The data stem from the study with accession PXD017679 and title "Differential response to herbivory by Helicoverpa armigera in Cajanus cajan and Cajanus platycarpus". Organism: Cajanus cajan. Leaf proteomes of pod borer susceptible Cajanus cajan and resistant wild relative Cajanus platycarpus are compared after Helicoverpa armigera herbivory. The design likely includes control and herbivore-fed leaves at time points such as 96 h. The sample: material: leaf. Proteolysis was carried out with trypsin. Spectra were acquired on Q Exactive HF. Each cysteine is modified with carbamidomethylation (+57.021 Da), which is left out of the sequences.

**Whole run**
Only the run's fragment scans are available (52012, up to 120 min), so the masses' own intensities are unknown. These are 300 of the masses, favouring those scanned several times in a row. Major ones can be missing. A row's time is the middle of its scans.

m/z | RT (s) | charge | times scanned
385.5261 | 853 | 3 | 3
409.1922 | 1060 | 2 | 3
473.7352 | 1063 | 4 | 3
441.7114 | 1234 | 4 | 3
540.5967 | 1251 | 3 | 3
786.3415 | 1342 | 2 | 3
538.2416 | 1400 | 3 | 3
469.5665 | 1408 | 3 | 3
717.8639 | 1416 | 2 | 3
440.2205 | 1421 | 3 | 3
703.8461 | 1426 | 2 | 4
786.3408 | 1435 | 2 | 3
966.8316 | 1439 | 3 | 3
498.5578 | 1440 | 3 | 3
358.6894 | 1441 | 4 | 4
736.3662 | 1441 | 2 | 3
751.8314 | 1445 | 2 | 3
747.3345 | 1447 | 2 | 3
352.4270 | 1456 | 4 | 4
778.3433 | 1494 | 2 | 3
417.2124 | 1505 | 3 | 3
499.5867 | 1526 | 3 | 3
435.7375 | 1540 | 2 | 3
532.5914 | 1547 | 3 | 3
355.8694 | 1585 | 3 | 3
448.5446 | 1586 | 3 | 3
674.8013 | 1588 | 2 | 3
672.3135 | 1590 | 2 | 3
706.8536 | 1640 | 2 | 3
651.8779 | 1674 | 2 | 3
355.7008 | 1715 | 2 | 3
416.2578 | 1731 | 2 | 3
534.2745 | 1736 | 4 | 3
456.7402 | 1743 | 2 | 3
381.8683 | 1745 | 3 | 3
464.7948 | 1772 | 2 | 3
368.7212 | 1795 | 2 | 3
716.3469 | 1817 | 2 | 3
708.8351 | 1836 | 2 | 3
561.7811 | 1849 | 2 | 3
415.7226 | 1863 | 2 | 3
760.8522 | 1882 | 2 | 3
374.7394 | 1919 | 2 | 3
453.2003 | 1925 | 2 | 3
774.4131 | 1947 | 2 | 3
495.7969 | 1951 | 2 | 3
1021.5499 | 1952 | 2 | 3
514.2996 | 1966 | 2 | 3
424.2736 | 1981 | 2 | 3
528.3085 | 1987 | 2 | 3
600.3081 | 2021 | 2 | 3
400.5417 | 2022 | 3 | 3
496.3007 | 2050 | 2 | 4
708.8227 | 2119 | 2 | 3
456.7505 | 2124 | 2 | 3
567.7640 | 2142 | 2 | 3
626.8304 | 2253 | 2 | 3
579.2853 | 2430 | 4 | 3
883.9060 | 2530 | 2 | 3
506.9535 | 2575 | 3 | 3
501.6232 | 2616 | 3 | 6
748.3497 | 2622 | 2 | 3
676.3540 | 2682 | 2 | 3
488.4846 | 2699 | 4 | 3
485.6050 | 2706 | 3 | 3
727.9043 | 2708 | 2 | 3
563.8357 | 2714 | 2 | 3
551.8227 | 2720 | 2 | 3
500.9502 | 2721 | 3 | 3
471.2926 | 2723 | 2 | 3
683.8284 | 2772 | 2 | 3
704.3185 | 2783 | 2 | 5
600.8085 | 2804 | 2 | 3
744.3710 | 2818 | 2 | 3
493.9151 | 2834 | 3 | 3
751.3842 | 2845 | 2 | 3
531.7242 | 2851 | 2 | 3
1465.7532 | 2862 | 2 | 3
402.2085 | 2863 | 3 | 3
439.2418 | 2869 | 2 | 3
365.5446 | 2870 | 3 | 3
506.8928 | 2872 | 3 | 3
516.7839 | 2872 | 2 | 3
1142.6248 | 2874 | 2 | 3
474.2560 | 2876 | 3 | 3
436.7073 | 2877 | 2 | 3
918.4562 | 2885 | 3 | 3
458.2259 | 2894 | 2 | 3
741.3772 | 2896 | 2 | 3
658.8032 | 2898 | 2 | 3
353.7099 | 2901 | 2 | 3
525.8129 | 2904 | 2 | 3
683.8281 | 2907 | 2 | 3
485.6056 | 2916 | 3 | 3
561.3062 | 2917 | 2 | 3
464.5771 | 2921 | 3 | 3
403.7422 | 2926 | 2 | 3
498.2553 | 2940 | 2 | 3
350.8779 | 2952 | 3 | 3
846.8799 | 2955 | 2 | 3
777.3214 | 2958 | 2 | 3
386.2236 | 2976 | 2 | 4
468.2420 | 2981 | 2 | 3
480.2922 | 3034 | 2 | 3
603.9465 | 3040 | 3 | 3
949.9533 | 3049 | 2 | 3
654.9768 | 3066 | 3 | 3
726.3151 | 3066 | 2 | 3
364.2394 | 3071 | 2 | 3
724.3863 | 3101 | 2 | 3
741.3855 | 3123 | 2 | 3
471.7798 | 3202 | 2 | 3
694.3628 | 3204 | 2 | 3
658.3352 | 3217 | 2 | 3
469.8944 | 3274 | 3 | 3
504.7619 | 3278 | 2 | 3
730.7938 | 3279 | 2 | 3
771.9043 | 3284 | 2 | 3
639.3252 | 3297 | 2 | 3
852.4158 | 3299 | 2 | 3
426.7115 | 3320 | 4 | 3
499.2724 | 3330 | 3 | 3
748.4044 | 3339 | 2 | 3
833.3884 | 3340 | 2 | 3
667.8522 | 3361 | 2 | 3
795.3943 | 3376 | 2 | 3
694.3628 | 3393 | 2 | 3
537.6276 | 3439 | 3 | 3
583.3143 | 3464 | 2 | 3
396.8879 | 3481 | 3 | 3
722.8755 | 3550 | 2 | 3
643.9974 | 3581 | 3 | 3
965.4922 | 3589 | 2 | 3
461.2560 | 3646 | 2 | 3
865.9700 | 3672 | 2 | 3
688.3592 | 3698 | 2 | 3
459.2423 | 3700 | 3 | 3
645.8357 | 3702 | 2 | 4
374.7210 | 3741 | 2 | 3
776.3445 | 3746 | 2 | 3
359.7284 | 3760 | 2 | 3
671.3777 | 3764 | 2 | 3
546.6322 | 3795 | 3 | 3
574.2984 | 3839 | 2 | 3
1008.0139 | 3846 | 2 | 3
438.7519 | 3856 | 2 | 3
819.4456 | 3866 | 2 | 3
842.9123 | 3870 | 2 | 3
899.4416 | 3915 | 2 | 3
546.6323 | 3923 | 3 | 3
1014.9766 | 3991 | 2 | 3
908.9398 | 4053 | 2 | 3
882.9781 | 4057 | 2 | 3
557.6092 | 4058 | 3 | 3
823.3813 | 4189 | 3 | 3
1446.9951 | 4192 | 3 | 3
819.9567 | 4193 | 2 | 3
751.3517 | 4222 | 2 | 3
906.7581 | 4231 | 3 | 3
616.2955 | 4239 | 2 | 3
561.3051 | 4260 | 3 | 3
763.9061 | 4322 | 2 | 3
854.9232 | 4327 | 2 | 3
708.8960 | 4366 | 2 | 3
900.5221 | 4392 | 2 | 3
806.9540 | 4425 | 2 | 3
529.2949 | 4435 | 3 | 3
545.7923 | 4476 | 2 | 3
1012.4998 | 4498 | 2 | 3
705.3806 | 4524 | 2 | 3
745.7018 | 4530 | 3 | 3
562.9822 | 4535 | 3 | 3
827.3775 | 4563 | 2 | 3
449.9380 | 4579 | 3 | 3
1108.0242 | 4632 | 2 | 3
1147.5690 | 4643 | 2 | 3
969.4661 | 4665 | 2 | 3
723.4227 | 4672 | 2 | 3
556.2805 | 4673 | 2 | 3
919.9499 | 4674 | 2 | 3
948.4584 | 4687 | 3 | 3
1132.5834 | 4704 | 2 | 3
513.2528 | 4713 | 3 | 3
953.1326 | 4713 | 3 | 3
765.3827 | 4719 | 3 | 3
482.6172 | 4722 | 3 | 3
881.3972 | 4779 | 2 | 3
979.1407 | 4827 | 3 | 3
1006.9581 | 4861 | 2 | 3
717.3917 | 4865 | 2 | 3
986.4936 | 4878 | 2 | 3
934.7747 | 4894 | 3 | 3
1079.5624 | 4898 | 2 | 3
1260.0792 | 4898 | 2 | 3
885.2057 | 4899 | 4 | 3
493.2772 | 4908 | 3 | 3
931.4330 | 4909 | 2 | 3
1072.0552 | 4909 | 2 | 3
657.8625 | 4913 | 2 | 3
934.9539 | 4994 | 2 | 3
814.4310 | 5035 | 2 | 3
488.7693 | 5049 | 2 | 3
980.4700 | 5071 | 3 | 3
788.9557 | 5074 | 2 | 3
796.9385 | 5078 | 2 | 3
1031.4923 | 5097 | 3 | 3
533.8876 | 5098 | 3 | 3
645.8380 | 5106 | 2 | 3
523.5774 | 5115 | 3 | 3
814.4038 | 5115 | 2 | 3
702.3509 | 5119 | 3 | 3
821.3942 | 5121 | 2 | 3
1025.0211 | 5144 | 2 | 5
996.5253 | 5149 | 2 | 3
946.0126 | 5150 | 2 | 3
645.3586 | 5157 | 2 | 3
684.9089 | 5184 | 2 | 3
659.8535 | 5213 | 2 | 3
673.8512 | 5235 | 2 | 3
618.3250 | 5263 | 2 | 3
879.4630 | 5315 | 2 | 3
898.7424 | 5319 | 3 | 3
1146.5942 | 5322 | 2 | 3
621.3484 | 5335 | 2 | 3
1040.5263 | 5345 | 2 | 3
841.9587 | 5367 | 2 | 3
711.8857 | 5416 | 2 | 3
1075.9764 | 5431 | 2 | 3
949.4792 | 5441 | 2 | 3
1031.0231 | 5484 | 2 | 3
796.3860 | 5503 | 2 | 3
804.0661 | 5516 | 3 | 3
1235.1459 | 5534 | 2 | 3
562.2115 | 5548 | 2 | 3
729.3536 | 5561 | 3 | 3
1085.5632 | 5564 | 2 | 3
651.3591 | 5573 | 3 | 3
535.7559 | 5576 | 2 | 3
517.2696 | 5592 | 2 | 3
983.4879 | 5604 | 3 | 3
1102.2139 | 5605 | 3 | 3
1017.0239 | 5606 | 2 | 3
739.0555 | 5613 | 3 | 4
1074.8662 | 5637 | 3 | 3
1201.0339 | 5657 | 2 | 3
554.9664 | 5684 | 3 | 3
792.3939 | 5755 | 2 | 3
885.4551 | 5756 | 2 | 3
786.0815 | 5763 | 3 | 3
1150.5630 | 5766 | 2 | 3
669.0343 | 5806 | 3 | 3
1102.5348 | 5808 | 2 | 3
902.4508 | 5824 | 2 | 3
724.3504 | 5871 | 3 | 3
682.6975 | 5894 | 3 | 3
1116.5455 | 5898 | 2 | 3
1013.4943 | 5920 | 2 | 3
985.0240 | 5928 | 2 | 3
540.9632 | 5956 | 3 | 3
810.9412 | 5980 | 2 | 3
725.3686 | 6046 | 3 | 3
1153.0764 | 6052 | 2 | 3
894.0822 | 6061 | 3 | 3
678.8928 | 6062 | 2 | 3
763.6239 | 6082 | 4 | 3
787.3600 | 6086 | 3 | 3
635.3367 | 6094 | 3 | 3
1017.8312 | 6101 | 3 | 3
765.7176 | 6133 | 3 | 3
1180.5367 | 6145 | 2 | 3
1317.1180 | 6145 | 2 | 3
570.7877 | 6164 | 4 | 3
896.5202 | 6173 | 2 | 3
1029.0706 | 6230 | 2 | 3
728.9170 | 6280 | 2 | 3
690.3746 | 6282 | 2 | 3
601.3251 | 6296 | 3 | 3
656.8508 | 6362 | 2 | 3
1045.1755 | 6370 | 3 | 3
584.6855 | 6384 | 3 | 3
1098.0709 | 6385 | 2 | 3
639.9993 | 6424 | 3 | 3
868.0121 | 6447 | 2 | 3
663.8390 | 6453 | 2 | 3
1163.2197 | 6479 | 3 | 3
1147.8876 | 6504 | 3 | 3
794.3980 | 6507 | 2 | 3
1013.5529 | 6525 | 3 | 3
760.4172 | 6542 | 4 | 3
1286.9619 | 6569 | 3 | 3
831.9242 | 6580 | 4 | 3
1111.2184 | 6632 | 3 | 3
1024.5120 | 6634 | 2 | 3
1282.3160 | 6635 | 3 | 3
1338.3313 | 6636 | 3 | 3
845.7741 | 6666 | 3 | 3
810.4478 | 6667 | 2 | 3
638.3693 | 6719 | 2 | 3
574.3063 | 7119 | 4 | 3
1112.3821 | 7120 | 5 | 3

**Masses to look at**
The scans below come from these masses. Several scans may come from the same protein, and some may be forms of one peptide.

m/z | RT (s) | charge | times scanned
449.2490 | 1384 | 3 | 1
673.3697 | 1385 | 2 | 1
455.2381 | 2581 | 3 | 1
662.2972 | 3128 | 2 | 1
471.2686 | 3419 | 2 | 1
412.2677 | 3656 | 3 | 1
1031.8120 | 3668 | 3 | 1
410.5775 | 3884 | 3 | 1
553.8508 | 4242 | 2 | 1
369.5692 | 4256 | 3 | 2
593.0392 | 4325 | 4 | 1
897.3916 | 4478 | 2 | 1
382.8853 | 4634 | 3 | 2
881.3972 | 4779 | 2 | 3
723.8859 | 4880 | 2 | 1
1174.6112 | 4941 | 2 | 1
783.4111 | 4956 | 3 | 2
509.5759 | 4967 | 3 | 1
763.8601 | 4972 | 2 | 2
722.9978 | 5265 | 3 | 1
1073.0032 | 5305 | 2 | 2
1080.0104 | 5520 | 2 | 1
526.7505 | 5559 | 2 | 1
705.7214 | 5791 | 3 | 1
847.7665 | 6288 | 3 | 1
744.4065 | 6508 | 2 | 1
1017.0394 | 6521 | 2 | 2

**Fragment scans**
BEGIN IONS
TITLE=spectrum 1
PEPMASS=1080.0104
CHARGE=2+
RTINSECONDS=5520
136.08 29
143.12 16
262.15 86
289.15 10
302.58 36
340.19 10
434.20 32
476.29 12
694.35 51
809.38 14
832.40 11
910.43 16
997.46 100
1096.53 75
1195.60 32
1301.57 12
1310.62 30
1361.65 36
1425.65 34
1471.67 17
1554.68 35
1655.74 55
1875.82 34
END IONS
Best hit: unidentified

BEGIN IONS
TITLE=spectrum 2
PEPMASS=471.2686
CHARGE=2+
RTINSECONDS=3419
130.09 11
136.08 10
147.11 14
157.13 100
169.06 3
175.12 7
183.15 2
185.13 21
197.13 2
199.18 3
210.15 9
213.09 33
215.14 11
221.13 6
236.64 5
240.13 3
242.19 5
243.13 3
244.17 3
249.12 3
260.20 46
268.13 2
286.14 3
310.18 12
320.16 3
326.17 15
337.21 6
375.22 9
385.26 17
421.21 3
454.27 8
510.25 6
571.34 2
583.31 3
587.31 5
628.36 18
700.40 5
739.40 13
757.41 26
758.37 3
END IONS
Best hit: no reliable match

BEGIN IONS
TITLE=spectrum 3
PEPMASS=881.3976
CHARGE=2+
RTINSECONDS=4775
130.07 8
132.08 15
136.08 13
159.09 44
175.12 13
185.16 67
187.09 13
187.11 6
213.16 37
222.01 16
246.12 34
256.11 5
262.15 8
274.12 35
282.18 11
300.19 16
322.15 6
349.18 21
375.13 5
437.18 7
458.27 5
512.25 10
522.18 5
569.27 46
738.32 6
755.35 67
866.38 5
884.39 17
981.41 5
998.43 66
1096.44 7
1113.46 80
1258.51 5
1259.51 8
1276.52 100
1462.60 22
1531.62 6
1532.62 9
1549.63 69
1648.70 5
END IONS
Best hit: LVSWYDNEWGYSSR (prob. 0.99)
Source protein: Glyceraldehyde-3-phosphate dehydrogenase (KK1_008727, A0A151TR34)
Fragment assignments:
m/z 136.08: Imm-Y
m/z 159.09: Imm-W
m/z 175.12: y_1
m/z 185.16: a_2
m/z 187.11: int(VS)
m/z 213.16: b_2
m/z 246.12: int(SW-CO)
m/z 256.11: int(SW-H2O)
m/z 262.15: y_2
m/z 274.12: int(SW)
m/z 282.18: b_3-H2O
m/z 300.19: b_3
m/z 349.18: y_3
m/z 437.18: int(SWY)
m/z 512.25: y_4
m/z 522.18: int(YDNE)
m/z 569.27: y_5
m/z 738.32: y_6-NH3
m/z 755.35: y_6
m/z 866.38: y_7-H2O
m/z 884.39: y_7
m/z 981.41: y_8-NH3
m/z 998.43: y_8
m/z 1096.44: y_9-NH3
m/z 1113.46: y_9
m/z 1258.51: y_10-H2O
m/z 1276.52: y_10
m/z 1462.60: y_11
m/z 1531.62: y_12-H2O
m/z 1532.62: y_12-NH3
m/z 1549.63: y_12
m/z 1648.70: y_13

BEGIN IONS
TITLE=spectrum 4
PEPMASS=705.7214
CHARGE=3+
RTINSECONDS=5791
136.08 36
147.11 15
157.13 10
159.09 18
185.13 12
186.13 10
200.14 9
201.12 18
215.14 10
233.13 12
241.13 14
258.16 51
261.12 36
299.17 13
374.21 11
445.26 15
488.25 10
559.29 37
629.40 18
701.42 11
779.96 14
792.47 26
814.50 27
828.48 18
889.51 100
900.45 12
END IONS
Best hit: WVEEKDIVNLPYINAIAK (prob. 0.90)
Source protein: Flavonoid 3'-monooxygenase (KK1_027741, A0A151S6T0)
Fragment assignments:
m/z 136.08: Imm-Y
m/z 147.11: y_1
m/z 157.13: int(AI-CO)
m/z 159.09: Imm-W
m/z 185.13: int(AI)
m/z 200.14: y_2-H2O
m/z 201.12: y_2-NH3
m/z 233.13: int(PY-CO)
m/z 258.16: a_2
m/z 261.12: int(PY)
m/z 299.17: int(INA)
m/z 374.21: int(LPY)
m/z 445.26: y_8²⁺
m/z 488.25: int(NLPY)
m/z 559.29: int(PYINA)
m/z 629.40: y_6
m/z 792.47: y_7
m/z 889.51: y_8
m/z 900.45: b_7

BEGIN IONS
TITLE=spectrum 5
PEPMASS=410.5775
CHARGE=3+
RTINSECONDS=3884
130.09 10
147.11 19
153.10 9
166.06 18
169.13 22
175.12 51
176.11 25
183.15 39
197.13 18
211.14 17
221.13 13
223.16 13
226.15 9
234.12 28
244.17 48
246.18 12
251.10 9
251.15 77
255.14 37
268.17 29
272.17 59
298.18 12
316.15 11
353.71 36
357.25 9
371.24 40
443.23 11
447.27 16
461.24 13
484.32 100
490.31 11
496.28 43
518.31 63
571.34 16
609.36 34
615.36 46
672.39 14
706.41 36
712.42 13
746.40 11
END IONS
Best hit: LHPVAPMLVPR (prob. 0.99)
Source protein: Flavonoid 3'-monooxygenase (KK1_027741, A0A151S6T0)
Fragment assignments:
m/z 169.13: int(PV-CO)
m/z 175.12: y_1
m/z 197.13: int(PV)
m/z 223.16: a_2
m/z 251.15: b_2
m/z 255.14: y_2-NH3
m/z 268.17: int(PVA)
m/z 272.17: y_2
m/z 371.24: y_3
m/z 447.27: b_4
m/z 484.32: y_4
m/z 490.31: a_5
m/z 518.31: b_5
m/z 615.36: b_6
m/z 712.42: y_6
m/z 746.40: b_7

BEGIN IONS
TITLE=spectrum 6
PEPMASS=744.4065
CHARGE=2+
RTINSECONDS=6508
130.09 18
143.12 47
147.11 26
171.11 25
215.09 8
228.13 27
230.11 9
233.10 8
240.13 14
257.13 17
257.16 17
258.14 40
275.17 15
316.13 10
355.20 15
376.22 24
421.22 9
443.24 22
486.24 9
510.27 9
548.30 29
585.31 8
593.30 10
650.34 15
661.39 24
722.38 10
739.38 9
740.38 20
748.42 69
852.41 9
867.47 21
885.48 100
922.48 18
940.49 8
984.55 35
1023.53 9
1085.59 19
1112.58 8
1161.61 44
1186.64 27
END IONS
Best hit: GLMTTVHSITATQK (prob. 0.90)
Source protein: Glyceraldehyde-3-phosphate dehydrogenase (KK1_008727, A0A151TR34)
Fragment assignments:
m/z 130.09: y_1-NH3
m/z 143.12: a_2
m/z 147.11: y_1
m/z 171.11: b_2
m/z 215.09: int(MT-H2O)
m/z 230.11: int(TQ)
m/z 233.10: int(MT)
m/z 257.16: y_2-H2O
m/z 258.14: y_2-NH3
m/z 275.17: y_2
m/z 376.22: y_3
m/z 443.24: y_8²⁺
m/z 486.24: b_5-H2O
m/z 548.30: y_5
m/z 585.31: b_6-H2O
m/z 650.34: y_12-H2O²⁺
m/z 661.39: y_6
m/z 740.38: b_7
m/z 748.42: y_7
m/z 867.47: y_8-H2O
m/z 885.48: y_8
m/z 922.48: b_9-H2O
m/z 940.49: b_9
m/z 984.55: y_9
m/z 1023.53: b_10-H2O
m/z 1085.59: y_10
m/z 1112.58: b_11
m/z 1186.64: y_11

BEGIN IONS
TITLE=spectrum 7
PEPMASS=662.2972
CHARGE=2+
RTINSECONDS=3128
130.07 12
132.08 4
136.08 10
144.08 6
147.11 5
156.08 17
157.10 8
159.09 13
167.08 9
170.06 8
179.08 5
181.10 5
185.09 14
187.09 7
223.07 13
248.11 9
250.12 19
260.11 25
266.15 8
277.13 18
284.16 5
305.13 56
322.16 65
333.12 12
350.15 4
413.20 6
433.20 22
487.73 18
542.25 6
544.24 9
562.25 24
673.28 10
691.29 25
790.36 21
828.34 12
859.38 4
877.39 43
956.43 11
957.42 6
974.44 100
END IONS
Best hit: WYPSVEEGNDK (prob. 0.99)
Source protein: TPM domain-containing protein (KK1_007074, A0A151U518)
Fragment assignments:
m/z 136.08: Imm-Y
m/z 147.11: y_1
m/z 157.10: int(PS-CO)
m/z 159.09: Imm-W
m/z 167.08: int(PS-H2O)
m/z 185.09: int(PS)
m/z 266.15: int(PSV-H2O)
m/z 284.16: int(PSV)
m/z 322.16: a_2
m/z 350.15: b_2
m/z 413.20: int(PSVE)
m/z 433.20: y_4
m/z 487.73: y_9²⁺
m/z 542.25: int(PSVEE)
m/z 544.24: y_5-H2O
m/z 562.25: y_5
m/z 673.28: y_6-H2O
m/z 691.29: y_6
m/z 790.36: y_7
m/z 859.38: y_8-H2O
m/z 877.39: y_8
m/z 956.43: y_9-H2O
m/z 957.42: y_9-NH3
m/z 974.44: y_9

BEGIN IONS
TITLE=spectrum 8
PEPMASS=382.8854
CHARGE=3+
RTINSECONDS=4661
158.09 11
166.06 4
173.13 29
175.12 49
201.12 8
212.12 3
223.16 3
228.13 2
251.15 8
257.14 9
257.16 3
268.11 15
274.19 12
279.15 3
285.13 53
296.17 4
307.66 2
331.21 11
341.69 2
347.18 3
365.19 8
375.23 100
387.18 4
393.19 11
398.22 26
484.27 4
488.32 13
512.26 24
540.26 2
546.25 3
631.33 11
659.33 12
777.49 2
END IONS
Best hit: FHINFITVR (prob. 0.99)
Source protein: TPM domain-containing protein (KK1_007074, A0A151U518)
Fragment assignments:
m/z 158.09: y_1-NH3
m/z 173.13: int(TV-CO)
m/z 175.12: y_1
m/z 201.12: int(TV)
m/z 223.16: int(HI-CO)
m/z 228.13: int(IN)
m/z 251.15: int(HI)
m/z 257.14: a_2
m/z 257.16: y_2-NH3
m/z 274.19: y_2
m/z 285.13: b_2
m/z 365.19: int(HIN)
m/z 375.23: y_3
m/z 398.22: b_3
m/z 484.27: a_4
m/z 488.32: y_4
m/z 512.26: b_4
m/z 631.33: a_5
m/z 659.33: b_5

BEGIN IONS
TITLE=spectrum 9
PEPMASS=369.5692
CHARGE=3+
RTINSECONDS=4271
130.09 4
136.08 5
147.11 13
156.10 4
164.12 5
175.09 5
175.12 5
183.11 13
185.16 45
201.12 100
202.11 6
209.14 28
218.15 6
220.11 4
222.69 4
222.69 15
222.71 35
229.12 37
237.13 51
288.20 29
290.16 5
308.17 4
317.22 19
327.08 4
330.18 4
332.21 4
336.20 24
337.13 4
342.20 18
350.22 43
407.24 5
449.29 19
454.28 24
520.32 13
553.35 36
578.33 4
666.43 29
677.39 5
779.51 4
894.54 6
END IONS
Best hit: VIDLLVHVAK (prob. 0.99)
Source protein: Glyceraldehyde-3-phosphate dehydrogenase (KK1_008727, A0A151TR34)
Fragment assignments:
m/z 130.09: y_1-NH3
m/z 147.11: y_1
m/z 185.16: a_2
m/z 201.12: y_2-NH3
m/z 209.14: int(VH-CO)
m/z 218.15: y_2
m/z 229.12: int(ID)
m/z 237.13: int(VH)
m/z 308.17: int(HVA)
m/z 317.22: y_3
m/z 336.20: int(VHV)
m/z 342.20: int(IDL)
m/z 350.22: int(LVH)
m/z 407.24: int(VHVA)
m/z 449.29: int(LVHV)
m/z 454.28: y_4
m/z 553.35: y_5
m/z 666.43: y_6
m/z 779.51: y_7
m/z 894.54: y_8

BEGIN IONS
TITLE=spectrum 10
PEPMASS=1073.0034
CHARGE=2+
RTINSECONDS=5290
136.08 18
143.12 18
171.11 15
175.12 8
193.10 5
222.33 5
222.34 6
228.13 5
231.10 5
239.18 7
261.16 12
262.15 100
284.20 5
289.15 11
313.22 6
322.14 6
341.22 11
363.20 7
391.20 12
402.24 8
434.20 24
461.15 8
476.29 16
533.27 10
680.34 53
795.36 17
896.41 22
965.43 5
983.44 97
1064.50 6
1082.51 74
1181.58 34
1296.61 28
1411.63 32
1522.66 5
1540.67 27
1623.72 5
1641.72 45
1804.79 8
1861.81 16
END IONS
Best hit: GILGYTEDDVVSTDFVGDSR (prob. 0.99)
Source protein: Glyceraldehyde-3-phosphate dehydrogenase (KK1_008727, A0A151TR34)
Fragment assignments:
m/z 136.08: Imm-Y
m/z 143.12: a_2
m/z 171.11: b_2
m/z 175.12: y_1
m/z 231.10: int(TE)
m/z 262.15: y_2
m/z 284.20: b_3
m/z 313.22: a_4
m/z 322.14: int(GYT)
m/z 341.22: b_4
m/z 434.20: y_4
m/z 461.15: int(TEDD)
m/z 533.27: y_5
m/z 680.34: y_6
m/z 795.36: y_7
m/z 896.41: y_8
m/z 965.43: y_9-H2O
m/z 983.44: y_9
m/z 1064.50: precursor-NH3²⁺
m/z 1082.51: y_10
m/z 1181.58: y_11
m/z 1296.61: y_12
m/z 1411.63: y_13
m/z 1522.66: y_14-H2O
m/z 1540.67: y_14
m/z 1623.72: y_15-H2O
m/z 1641.72: y_15
m/z 1804.79: y_16
m/z 1861.81: y_17

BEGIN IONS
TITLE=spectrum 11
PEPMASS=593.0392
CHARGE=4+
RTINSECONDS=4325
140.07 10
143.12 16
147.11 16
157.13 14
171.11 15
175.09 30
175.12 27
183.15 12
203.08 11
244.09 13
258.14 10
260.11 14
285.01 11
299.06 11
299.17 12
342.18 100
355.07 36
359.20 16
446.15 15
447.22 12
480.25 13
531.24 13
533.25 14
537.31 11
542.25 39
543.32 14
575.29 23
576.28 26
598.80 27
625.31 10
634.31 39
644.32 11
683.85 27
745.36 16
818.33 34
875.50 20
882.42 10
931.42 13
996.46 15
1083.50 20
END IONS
Best hit: no peptide assigned

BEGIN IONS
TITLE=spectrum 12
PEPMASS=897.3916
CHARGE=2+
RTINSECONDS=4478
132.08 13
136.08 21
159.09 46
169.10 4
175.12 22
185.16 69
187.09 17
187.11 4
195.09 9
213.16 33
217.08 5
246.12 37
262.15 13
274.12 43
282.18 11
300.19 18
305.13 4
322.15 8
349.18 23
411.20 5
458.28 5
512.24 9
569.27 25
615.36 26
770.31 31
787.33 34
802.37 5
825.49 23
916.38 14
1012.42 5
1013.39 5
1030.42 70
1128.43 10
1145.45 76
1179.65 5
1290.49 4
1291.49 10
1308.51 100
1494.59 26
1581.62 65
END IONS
Compared with scan 3, the neutral mass is about 31.99 Da heavier. Recurring here: that scan's b_2, b_3, y_1, y_2, y_3, y_4 and y_5. Shifted by that mass: that scan's y_6 to 787.33, y_7 to 916.38, y_8 to 1030.42, y_9 to 1145.45, y_10 to 1308.51.
Best hit: LVSWYDNEW[+31.9898]GYSSR (prob. 0.90)
Source protein: Glyceraldehyde-3-phosphate dehydrogenase (KK1_008727, A0A151TR34)
Fragment assignments:
m/z 136.08: Imm-Y
m/z 159.09: Imm-W
m/z 169.10: int(VS-H2O)
m/z 175.12: y_1
m/z 185.16: a_2
m/z 187.11: int(VS)
m/z 213.16: b_2
m/z 246.12: int(SW-CO)
m/z 262.15: y_2
m/z 274.12: int(SW)
m/z 282.18: b_3-H2O
m/z 300.19: b_3
m/z 349.18: y_3
m/z 512.24: y_4
m/z 569.27: y_5
m/z 770.31: y_6-NH3
m/z 787.33: y_6
m/z 916.38: y_7
m/z 1013.39: y_8-NH3
m/z 1030.42: y_8
m/z 1128.43: y_9-NH3
m/z 1145.45: y_9
m/z 1290.49: y_10-H2O
m/z 1291.49: y_10-NH3
m/z 1308.51: y_10
m/z 1494.59: y_11
m/z 1581.62: y_12

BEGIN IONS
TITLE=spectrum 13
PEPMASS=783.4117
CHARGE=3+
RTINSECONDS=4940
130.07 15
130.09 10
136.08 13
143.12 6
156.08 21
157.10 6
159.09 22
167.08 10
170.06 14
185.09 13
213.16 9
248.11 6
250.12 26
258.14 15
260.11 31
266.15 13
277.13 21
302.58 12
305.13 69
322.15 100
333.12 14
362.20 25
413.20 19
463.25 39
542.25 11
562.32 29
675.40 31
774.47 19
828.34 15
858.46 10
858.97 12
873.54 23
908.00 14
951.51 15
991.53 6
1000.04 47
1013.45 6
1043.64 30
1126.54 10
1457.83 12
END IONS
Best hit: WYPSVEEGNDKGIVVLVTSQK (prob. 0.99)
Source protein: TPM domain-containing protein (KK1_007074, A0A151U518)
Fragment assignments:
m/z 130.09: y_1-NH3
m/z 136.08: Imm-Y
m/z 157.10: int(PS-CO)
m/z 159.09: Imm-W
m/z 167.08: int(PS-H2O)
m/z 185.09: int(PS)
m/z 213.16: int(IV)
m/z 258.14: y_2-NH3
m/z 322.15: a_2
m/z 362.20: y_3
m/z 413.20: int(PSVE)
m/z 463.25: y_4
m/z 542.25: int(PSVEE)
m/z 562.32: y_5
m/z 675.40: y_6
m/z 774.47: y_7
m/z 858.46: y_16²⁺
m/z 858.97: y_16²⁺+i
m/z 873.54: y_8
m/z 908.00: y_17²⁺
m/z 951.51: y_18²⁺
m/z 991.53: y_19-NH3²⁺
m/z 1000.04: y_19²⁺
m/z 1043.64: y_10
m/z 1457.83: y_14

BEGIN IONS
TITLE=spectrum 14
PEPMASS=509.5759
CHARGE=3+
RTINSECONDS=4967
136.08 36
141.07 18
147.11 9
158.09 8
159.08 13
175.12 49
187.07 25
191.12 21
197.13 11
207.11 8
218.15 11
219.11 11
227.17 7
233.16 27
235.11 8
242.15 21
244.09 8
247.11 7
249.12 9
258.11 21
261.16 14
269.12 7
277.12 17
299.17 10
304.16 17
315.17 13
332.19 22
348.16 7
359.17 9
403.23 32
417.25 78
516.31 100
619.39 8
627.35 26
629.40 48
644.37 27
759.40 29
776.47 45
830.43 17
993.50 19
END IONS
Best hit: ADAFEYADQVLER (prob. 0.99)
Source protein: TPM domain-containing protein (KK1_007074, A0A151U518)
Fragment assignments:
m/z 136.08: Imm-Y
m/z 158.09: y_1-NH3
m/z 159.08: a_2
m/z 175.12: y_1
m/z 187.07: b_2
m/z 191.12: int(AF-CO)
m/z 207.11: int(YA-CO)
m/z 219.11: int(AF)
m/z 235.11: int(YA)
m/z 244.09: int(DQ)
m/z 249.12: int(FE-CO)
m/z 258.11: b_3
m/z 277.12: int(FE)
m/z 304.16: y_2
m/z 348.16: int(AFE)
m/z 417.25: y_3
m/z 516.31: y_4
m/z 627.35: y_5-NH3
m/z 644.37: y_5
m/z 759.40: y_6
m/z 830.43: y_7
m/z 993.50: y_8

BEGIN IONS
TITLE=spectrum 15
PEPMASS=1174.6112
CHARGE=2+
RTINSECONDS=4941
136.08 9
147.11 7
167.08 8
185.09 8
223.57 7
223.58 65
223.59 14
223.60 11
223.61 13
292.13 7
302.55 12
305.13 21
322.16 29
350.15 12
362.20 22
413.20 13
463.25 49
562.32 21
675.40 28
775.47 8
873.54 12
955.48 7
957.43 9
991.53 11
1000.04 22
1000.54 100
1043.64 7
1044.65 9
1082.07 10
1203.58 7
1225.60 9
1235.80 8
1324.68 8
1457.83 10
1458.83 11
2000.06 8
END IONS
The same neutral mass as scan 13, at another charge and at about the same time. Recurring here: scan 13's y_3, y_4, y_5, y_6, y_8, y_10, y_14 and y_19²⁺.
Best hit: WYPSVEEGNDKGIVVLVTSQK (prob. 0.90)
Source protein: TPM domain-containing protein (KK1_007074, A0A151U518)
Fragment assignments:
m/z 136.08: Imm-Y
m/z 147.11: y_1
m/z 322.16: a_2
m/z 350.15: b_2
m/z 362.20: y_3
m/z 413.20: int(PSVE)
m/z 463.25: y_4
m/z 562.32: y_5
m/z 675.40: y_6
m/z 873.54: y_8
m/z 991.53: y_19-NH3²⁺
m/z 1000.04: y_19²⁺
m/z 1043.64: y_10
m/z 1044.65: y_10+i
m/z 1457.83: y_14
m/z 1458.83: y_14+i

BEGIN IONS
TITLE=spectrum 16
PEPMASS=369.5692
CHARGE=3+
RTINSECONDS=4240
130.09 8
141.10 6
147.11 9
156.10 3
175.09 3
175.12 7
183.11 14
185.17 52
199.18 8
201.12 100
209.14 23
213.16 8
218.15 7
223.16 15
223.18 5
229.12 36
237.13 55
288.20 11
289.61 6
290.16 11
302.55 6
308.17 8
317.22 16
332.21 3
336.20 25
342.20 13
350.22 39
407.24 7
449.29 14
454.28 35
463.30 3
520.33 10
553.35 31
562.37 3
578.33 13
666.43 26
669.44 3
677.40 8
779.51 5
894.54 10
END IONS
Same precursor as scan 9. Shared peaks include scan 9's y_1, y_2, y_3, y_4, y_5, y_6, y_7 and y_8.
Best hit: VIDLLVHVAK (prob. 0.99)
Source protein: Glyceraldehyde-3-phosphate dehydrogenase (KK1_008727, A0A151TR34)
Fragment assignments:
m/z 130.09: y_1-NH3
m/z 147.11: y_1
m/z 185.17: a_2
m/z 201.12: y_2-NH3
m/z 209.14: int(VH-CO)
m/z 213.16: b_2
m/z 218.15: y_2
m/z 229.12: int(ID)
m/z 237.13: int(VH)
m/z 308.17: int(HVA)
m/z 317.22: y_3
m/z 336.20: int(VHV)
m/z 342.20: int(IDL)
m/z 350.22: int(LVH)
m/z 407.24: int(VHVA)
m/z 449.29: int(LVHV)
m/z 454.28: y_4
m/z 463.30: int(LLVH)
m/z 553.35: y_5
m/z 666.43: y_6
m/z 779.51: y_7
m/z 894.54: y_8

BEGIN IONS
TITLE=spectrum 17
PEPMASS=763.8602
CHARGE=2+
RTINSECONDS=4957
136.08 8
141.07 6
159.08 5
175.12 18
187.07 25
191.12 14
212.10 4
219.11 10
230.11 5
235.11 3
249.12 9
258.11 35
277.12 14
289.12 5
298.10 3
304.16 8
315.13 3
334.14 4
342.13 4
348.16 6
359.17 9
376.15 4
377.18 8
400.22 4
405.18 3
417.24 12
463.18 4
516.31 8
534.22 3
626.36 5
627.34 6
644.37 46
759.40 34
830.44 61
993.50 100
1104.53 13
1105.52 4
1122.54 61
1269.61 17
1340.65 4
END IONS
The same neutral mass as scan 14, in a different charge state and at about the same time. The peaks in common include scan 14's y_1, y_2, y_3, y_4, y_5, y_6, y_7 and y_8.
Best hit: ADAFEYADQVLER (prob. 0.99)
Source protein: TPM domain-containing protein (KK1_007074, A0A151U518)
Fragment assignments:
m/z 136.08: Imm-Y
m/z 159.08: a_2
m/z 175.12: y_1
m/z 187.07: b_2
m/z 191.12: int(AF-CO)
m/z 219.11: int(AF)
m/z 230.11: a_3
m/z 235.11: int(YA)
m/z 249.12: int(FE-CO)
m/z 258.11: b_3
m/z 277.12: int(FE)
m/z 304.16: y_2
m/z 315.13: int(ADQ)
m/z 334.14: int(DAF)
m/z 348.16: int(AFE)
m/z 377.18: a_4
m/z 400.22: y_3-NH3
m/z 405.18: b_4
m/z 417.24: y_3
m/z 463.18: int(DAFE)
m/z 516.31: y_4
m/z 534.22: b_5
m/z 626.36: y_5-H2O
m/z 627.34: y_5-NH3
m/z 644.37: y_5
m/z 759.40: y_6
m/z 830.44: y_7
m/z 993.50: y_8
m/z 1104.53: y_9-H2O
m/z 1105.52: y_9-NH3
m/z 1122.54: y_9
m/z 1269.61: y_10
m/z 1340.65: y_11

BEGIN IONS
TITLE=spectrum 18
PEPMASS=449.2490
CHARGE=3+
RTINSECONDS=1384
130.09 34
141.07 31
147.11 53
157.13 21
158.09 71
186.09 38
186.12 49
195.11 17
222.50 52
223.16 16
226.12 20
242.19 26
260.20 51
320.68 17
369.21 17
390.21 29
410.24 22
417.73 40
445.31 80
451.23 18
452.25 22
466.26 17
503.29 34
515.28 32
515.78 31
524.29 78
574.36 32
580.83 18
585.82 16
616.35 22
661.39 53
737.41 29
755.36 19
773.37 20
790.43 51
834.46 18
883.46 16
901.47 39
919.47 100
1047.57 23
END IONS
Best hit: NAIKEESEGKLK (prob. 0.99)
Source protein: Glyceraldehyde-3-phosphate dehydrogenase (KK1_008727, A0A151TR34)
Fragment assignments:
m/z 130.09: y_1-NH3
m/z 147.11: y_1
m/z 158.09: a_2
m/z 186.09: b_2
m/z 186.12: int(GK)
m/z 223.16: y_4²⁺
m/z 242.19: y_2-H2O
m/z 260.20: y_2
m/z 410.24: b_4-NH3
m/z 445.31: y_4
m/z 451.23: y_8-H2O²⁺
m/z 515.28: y_9-H2O²⁺
m/z 515.78: y_9-NH3²⁺
m/z 524.29: y_9²⁺
m/z 574.36: y_5
m/z 580.83: y_10²⁺
m/z 616.35: y_11²⁺
m/z 661.39: y_6
m/z 755.36: b_7-NH3
m/z 790.43: y_7
m/z 901.47: y_8-H2O
m/z 919.47: y_8
m/z 1047.57: y_9
Apparently also in the isolation window: GDDKPPPHLGASR [z=3] - y_4 390.21, y_5 503.29, y_7 737.41, y_8 834.46

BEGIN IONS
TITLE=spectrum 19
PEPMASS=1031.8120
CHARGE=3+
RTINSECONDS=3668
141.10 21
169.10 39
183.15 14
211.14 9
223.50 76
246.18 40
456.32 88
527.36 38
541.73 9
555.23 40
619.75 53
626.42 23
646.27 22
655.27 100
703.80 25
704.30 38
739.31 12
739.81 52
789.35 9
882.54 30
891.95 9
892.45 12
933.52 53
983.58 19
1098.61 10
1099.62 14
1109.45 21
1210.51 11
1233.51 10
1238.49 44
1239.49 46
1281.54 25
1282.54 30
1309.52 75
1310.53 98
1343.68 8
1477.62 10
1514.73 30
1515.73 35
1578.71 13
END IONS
Best hit: no peptide assigned

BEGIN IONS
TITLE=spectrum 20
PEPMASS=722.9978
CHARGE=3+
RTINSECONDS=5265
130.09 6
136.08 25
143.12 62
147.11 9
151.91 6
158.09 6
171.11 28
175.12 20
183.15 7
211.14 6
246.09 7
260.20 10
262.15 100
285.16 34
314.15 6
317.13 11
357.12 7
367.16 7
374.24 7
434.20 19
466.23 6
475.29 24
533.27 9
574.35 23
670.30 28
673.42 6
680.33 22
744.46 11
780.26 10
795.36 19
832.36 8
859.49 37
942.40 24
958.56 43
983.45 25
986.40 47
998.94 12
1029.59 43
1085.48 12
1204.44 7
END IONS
Relative to scan 10, this peptide measures about 21.98 Da heavier. Shared peaks include scan 10's b_2, y_1, y_2, y_4, y_5, y_6, y_7 and y_9.
Best hit: GILGYTEDDVVSTDFVGDSR with a sodium ion in place of a proton (+21.982 Da); the site is not settled (prob. 0.90)
Source protein: Glyceraldehyde-3-phosphate dehydrogenase (KK1_008727, A0A151TR34)
Fragment assignments:
m/z 136.08: Imm-Y
m/z 143.12: a_2
m/z 158.09: y_1-NH3
m/z 171.11: b_2
m/z 175.12: y_1
m/z 262.15: y_2
m/z 434.20: y_4
m/z 533.27: y_5
m/z 680.33: y_6
m/z 795.36: y_7
m/z 832.36: y_15²⁺
m/z 942.40: y_17²⁺
m/z 983.45: y_9
m/z 986.40: b_9
m/z 998.94: y_18²⁺
m/z 1085.48: b_10

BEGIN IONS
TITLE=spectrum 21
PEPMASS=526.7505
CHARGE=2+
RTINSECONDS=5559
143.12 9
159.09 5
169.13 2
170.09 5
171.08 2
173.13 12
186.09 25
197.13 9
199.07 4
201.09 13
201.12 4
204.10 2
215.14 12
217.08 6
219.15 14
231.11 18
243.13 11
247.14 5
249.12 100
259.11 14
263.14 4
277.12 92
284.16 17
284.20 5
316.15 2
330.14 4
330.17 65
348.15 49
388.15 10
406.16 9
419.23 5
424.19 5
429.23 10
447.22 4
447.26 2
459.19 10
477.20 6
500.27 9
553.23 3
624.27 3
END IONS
Best hit: no reliable match

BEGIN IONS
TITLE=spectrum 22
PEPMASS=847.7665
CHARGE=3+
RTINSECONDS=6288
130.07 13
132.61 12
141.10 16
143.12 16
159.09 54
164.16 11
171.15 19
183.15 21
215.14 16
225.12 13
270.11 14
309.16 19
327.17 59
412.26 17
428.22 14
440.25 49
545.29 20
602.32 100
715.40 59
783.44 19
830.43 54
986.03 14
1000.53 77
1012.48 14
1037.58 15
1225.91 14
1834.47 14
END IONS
Best hit: no peptide assigned

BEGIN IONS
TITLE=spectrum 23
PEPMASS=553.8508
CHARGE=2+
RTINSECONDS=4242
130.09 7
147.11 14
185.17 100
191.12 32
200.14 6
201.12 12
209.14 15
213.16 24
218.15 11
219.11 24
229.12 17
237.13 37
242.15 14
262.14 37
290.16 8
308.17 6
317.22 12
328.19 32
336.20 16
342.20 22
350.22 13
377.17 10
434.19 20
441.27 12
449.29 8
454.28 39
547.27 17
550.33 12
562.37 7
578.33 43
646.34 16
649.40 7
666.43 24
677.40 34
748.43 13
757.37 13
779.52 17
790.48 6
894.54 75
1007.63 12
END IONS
Same neutral mass as scan 9, at another charge and at about the same time. The peaks in common include that scan's y_1, y_2, y_3, y_4, y_6, y_7 and y_8.
Best hit: VIDLLVHVAK (prob. 0.99)
Source protein: Glyceraldehyde-3-phosphate dehydrogenase (KK1_008727, A0A151TR34)
Fragment assignments:
m/z 130.09: y_1-NH3
m/z 147.11: y_1
m/z 185.17: a_2
m/z 200.14: y_2-H2O
m/z 201.12: y_2-NH3
m/z 209.14: int(VH-CO)
m/z 213.16: b_2
m/z 218.15: y_2
m/z 229.12: int(ID)
m/z 237.13: int(VH)
m/z 308.17: int(HVA)
m/z 317.22: y_3
m/z 328.19: b_3
m/z 336.20: int(VHV)
m/z 342.20: int(IDL)
m/z 350.22: int(LVH)
m/z 441.27: b_4
m/z 449.29: int(LVHV)
m/z 454.28: y_4
m/z 649.40: y_6-NH3
m/z 666.43: y_6
m/z 779.52: y_7
m/z 790.48: b_7
m/z 894.54: y_8
m/z 1007.63: y_9

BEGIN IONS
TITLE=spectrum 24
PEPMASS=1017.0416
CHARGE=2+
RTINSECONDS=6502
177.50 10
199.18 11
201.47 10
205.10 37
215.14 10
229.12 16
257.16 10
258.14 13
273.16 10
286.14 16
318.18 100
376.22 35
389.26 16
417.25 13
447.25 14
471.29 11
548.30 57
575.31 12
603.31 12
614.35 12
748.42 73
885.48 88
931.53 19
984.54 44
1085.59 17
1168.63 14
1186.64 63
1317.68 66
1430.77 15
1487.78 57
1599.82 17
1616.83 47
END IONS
Compared with scan 6, this peptide measures about 545.27 Da heavier. The peaks in common include scan 6's y_3, y_5, y_7, y_8, y_9, y_10 and y_11.
Best hit: FGIVEGLMTTVHSITATQK (prob. 0.99)
Source protein: Glyceraldehyde-3-phosphate dehydrogenase (KK1_008727, A0A151TR34)
Fragment assignments:
m/z 205.10: b_2
m/z 215.14: int(IT)
m/z 229.12: int(VE)
m/z 257.16: y_2-H2O
m/z 258.14: y_2-NH3
m/z 286.14: int(VEG)
m/z 318.18: b_3
m/z 376.22: y_3
m/z 389.26: a_4
m/z 417.25: b_4
m/z 447.25: y_4
m/z 548.30: y_5
m/z 603.31: b_6
m/z 748.42: y_7
m/z 885.48: y_8
m/z 984.54: y_9
m/z 1085.59: y_10
m/z 1168.63: y_11-H2O
m/z 1186.64: y_11
m/z 1317.68: y_12
m/z 1430.77: y_13
m/z 1487.78: y_14
m/z 1616.83: y_15

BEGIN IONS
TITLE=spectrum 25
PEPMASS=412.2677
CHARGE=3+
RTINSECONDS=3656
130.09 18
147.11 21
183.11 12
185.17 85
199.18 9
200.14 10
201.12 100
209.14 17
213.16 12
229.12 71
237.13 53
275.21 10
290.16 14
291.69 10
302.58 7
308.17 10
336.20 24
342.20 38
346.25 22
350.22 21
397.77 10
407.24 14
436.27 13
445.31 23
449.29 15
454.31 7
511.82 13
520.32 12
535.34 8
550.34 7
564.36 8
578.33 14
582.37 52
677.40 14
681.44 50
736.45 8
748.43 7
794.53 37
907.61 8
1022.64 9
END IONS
Compared with scan 23, this peptide measures about 128.09 Da heavier. Recurring here: that scan's b_2 and y_1. Moved by the same mass: scan 23's y_2 to 346.25 (y_3 here), y_3 to 445.31 (y_4 here), y_4 to 582.37 (y_5 here), y_6 to 794.53 (y_7 here), y_7 to 907.61 (y_8 here).
Best hit: VIDLLVHVAKK (prob. 0.99)
Source protein: Glyceraldehyde-3-phosphate dehydrogenase (KK1_008727, A0A151TR34)
Fragment assignments:
m/z 130.09: y_1-NH3
m/z 147.11: y_1
m/z 185.17: a_2
m/z 200.14: int(AK)
m/z 201.12: int(ID-CO)
m/z 209.14: int(VH-CO)
m/z 213.16: b_2
m/z 229.12: int(ID)
m/z 237.13: int(VH)
m/z 275.21: y_2
m/z 291.69: y_5²⁺
m/z 308.17: int(HVA)
m/z 336.20: int(VHV)
m/z 342.20: int(IDL)
m/z 346.25: y_3
m/z 350.22: int(LVH)
m/z 397.77: y_7²⁺
m/z 407.24: int(VHVA)
m/z 436.27: int(HVAK)
m/z 445.31: y_4
m/z 449.29: int(LVHV)
m/z 454.31: y_8²⁺
m/z 511.82: y_9²⁺
m/z 582.37: y_5
m/z 681.44: y_6
m/z 794.53: y_7
m/z 907.61: y_8
m/z 1022.64: y_9

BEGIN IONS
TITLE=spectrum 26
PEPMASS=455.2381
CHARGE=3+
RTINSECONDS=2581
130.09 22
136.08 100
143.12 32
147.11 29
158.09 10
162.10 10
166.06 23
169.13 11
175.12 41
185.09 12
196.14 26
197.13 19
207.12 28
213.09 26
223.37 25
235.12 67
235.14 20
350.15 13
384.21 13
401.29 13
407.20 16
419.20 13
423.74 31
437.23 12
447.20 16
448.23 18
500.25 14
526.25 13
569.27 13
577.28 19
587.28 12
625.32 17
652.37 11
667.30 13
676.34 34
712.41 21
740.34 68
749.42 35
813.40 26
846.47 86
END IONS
Best hit: not identified

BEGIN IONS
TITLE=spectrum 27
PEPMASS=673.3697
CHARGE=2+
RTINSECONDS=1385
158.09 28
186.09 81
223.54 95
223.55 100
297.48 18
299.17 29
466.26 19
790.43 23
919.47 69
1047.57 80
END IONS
The same neutral mass as scan 18, at another charge and at about the same time. Shared peaks include that scan's b_2, y_7, y_8 and y_9.
Best hit: NAIKEESEGKLK (prob. 0.90)
Source protein: Glyceraldehyde-3-phosphate dehydrogenase (KK1_008727, A0A151TR34)
Fragment assignments:
m/z 158.09: a_2
m/z 186.09: b_2
m/z 299.17: b_3
m/z 790.43: y_7
m/z 919.47: y_8
m/z 1047.57: y_9

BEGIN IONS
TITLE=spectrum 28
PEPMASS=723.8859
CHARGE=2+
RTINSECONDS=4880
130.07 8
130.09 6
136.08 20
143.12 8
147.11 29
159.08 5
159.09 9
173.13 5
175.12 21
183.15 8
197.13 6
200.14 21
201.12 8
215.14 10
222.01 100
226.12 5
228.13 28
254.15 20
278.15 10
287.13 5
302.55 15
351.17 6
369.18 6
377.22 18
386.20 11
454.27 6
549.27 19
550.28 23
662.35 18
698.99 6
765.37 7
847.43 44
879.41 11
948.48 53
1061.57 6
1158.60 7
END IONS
Best hit: GTLNLTGQLGDVMK (prob. 0.99)
Source protein: Lon protease homolog, mitochondrial (KK1_037468, A0A151RFC1)
Fragment assignments:
m/z 130.09: y_1-NH3
m/z 147.11: y_1
m/z 159.08: b_2
m/z 197.13: int(TL-H2O)
m/z 200.14: int(LN-CO)
m/z 215.14: int(TL)
m/z 228.13: int(LN)
m/z 254.15: b_3-H2O
m/z 278.15: y_2
m/z 287.13: int(TGQ)
m/z 369.18: b_4-NH3
m/z 377.22: y_3
m/z 386.20: b_4
m/z 549.27: y_5
m/z 662.35: y_6
m/z 847.43: y_8
m/z 948.48: y_9
m/z 1061.57: y_10

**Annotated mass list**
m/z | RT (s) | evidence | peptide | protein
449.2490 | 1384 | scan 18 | NAIKEESEGKLK | Glyceraldehyde-3-phosphate dehydrogenase (A0A151TR34)
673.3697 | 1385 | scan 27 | NAIKEESEGKLK | Glyceraldehyde-3-phosphate dehydrogenase (A0A151TR34)
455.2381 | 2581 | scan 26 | unlabelled | -
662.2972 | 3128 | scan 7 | WYPSVEEGNDK | TPM domain-containing protein (A0A151U518)
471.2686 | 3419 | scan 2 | unlabelled | -
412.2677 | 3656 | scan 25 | VIDLLVHVAKK | Glyceraldehyde-3-phosphate dehydrogenase (A0A151TR34)
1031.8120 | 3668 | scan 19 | unlabelled | -
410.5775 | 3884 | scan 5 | LHPVAPMLVPR | Flavonoid 3'-monooxygenase (A0A151S6T0)
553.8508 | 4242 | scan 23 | VIDLLVHVAK | Glyceraldehyde-3-phosphate dehydrogenase (A0A151TR34)
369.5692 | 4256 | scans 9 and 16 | VIDLLVHVAK | Glyceraldehyde-3-phosphate dehydrogenase (A0A151TR34)
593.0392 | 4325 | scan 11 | unlabelled | -
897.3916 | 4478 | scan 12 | LVSWYDNEW[+31.9898]GYSSR | Glyceraldehyde-3-phosphate dehydrogenase (A0A151TR34)
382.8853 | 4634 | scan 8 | FHINFITVR | TPM domain-containing protein (A0A151U518)
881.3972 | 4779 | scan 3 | LVSWYDNEWGYSSR | Glyceraldehyde-3-phosphate dehydrogenase (A0A151TR34)
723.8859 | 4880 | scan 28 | GTLNLTGQLGDVMK | Lon protease homolog, mitochondrial (A0A151RFC1)
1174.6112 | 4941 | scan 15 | WYPSVEEGNDKGIVVLVTSQK | TPM domain-containing protein (A0A151U518)
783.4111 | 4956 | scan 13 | WYPSVEEGNDKGIVVLVTSQK | TPM domain-containing protein (A0A151U518)
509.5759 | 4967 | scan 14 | ADAFEYADQVLER | TPM domain-containing protein (A0A151U518)
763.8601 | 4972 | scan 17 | ADAFEYADQVLER | TPM domain-containing protein (A0A151U518)
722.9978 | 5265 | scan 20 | GILGYTEDDVVSTDFVGDSR + a sodium ion in place of a proton (+21.982 Da) (site open) | Glyceraldehyde-3-phosphate dehydrogenase (A0A151TR34)
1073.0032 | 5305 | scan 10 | GILGYTEDDVVSTDFVGDSR | Glyceraldehyde-3-phosphate dehydrogenase (A0A151TR34)
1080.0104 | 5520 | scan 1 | unlabelled | -
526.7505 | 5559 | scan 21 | unlabelled | -
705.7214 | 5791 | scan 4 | WVEEKDIVNLPYINAIAK | Flavonoid 3'-monooxygenase (A0A151S6T0)
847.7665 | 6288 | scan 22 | unlabelled | -
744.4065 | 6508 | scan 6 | GLMTTVHSITATQK | Glyceraldehyde-3-phosphate dehydrogenase (A0A151TR34)
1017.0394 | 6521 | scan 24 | FGIVEGLMTTVHSITATQK | Glyceraldehyde-3-phosphate dehydrogenase (A0A151TR34)

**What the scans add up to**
- Scans 3, 6, 9, 10, 12, 16, 18, 20, 23, 24, 25 and 27: 7 peptides of Glyceraldehyde-3-phosphate dehydrogenase (KK1_008727, A0A151TR34). These scans cover residues 170-188, 262-293 and 312-336 of its 338 residues.
- Scans 4 and 5: 2 peptides of Flavonoid 3'-monooxygenase (KK1_027741, A0A151S6T0). These scans cover residues 349-366 and 371-381 of its 514 residues.
- Scans 7, 8, 13, 14, 15 and 17: 4 peptides of TPM domain-containing protein (KK1_007074, A0A151U518). These scans cover residues 136-144 and 150-183 of its 293 residues.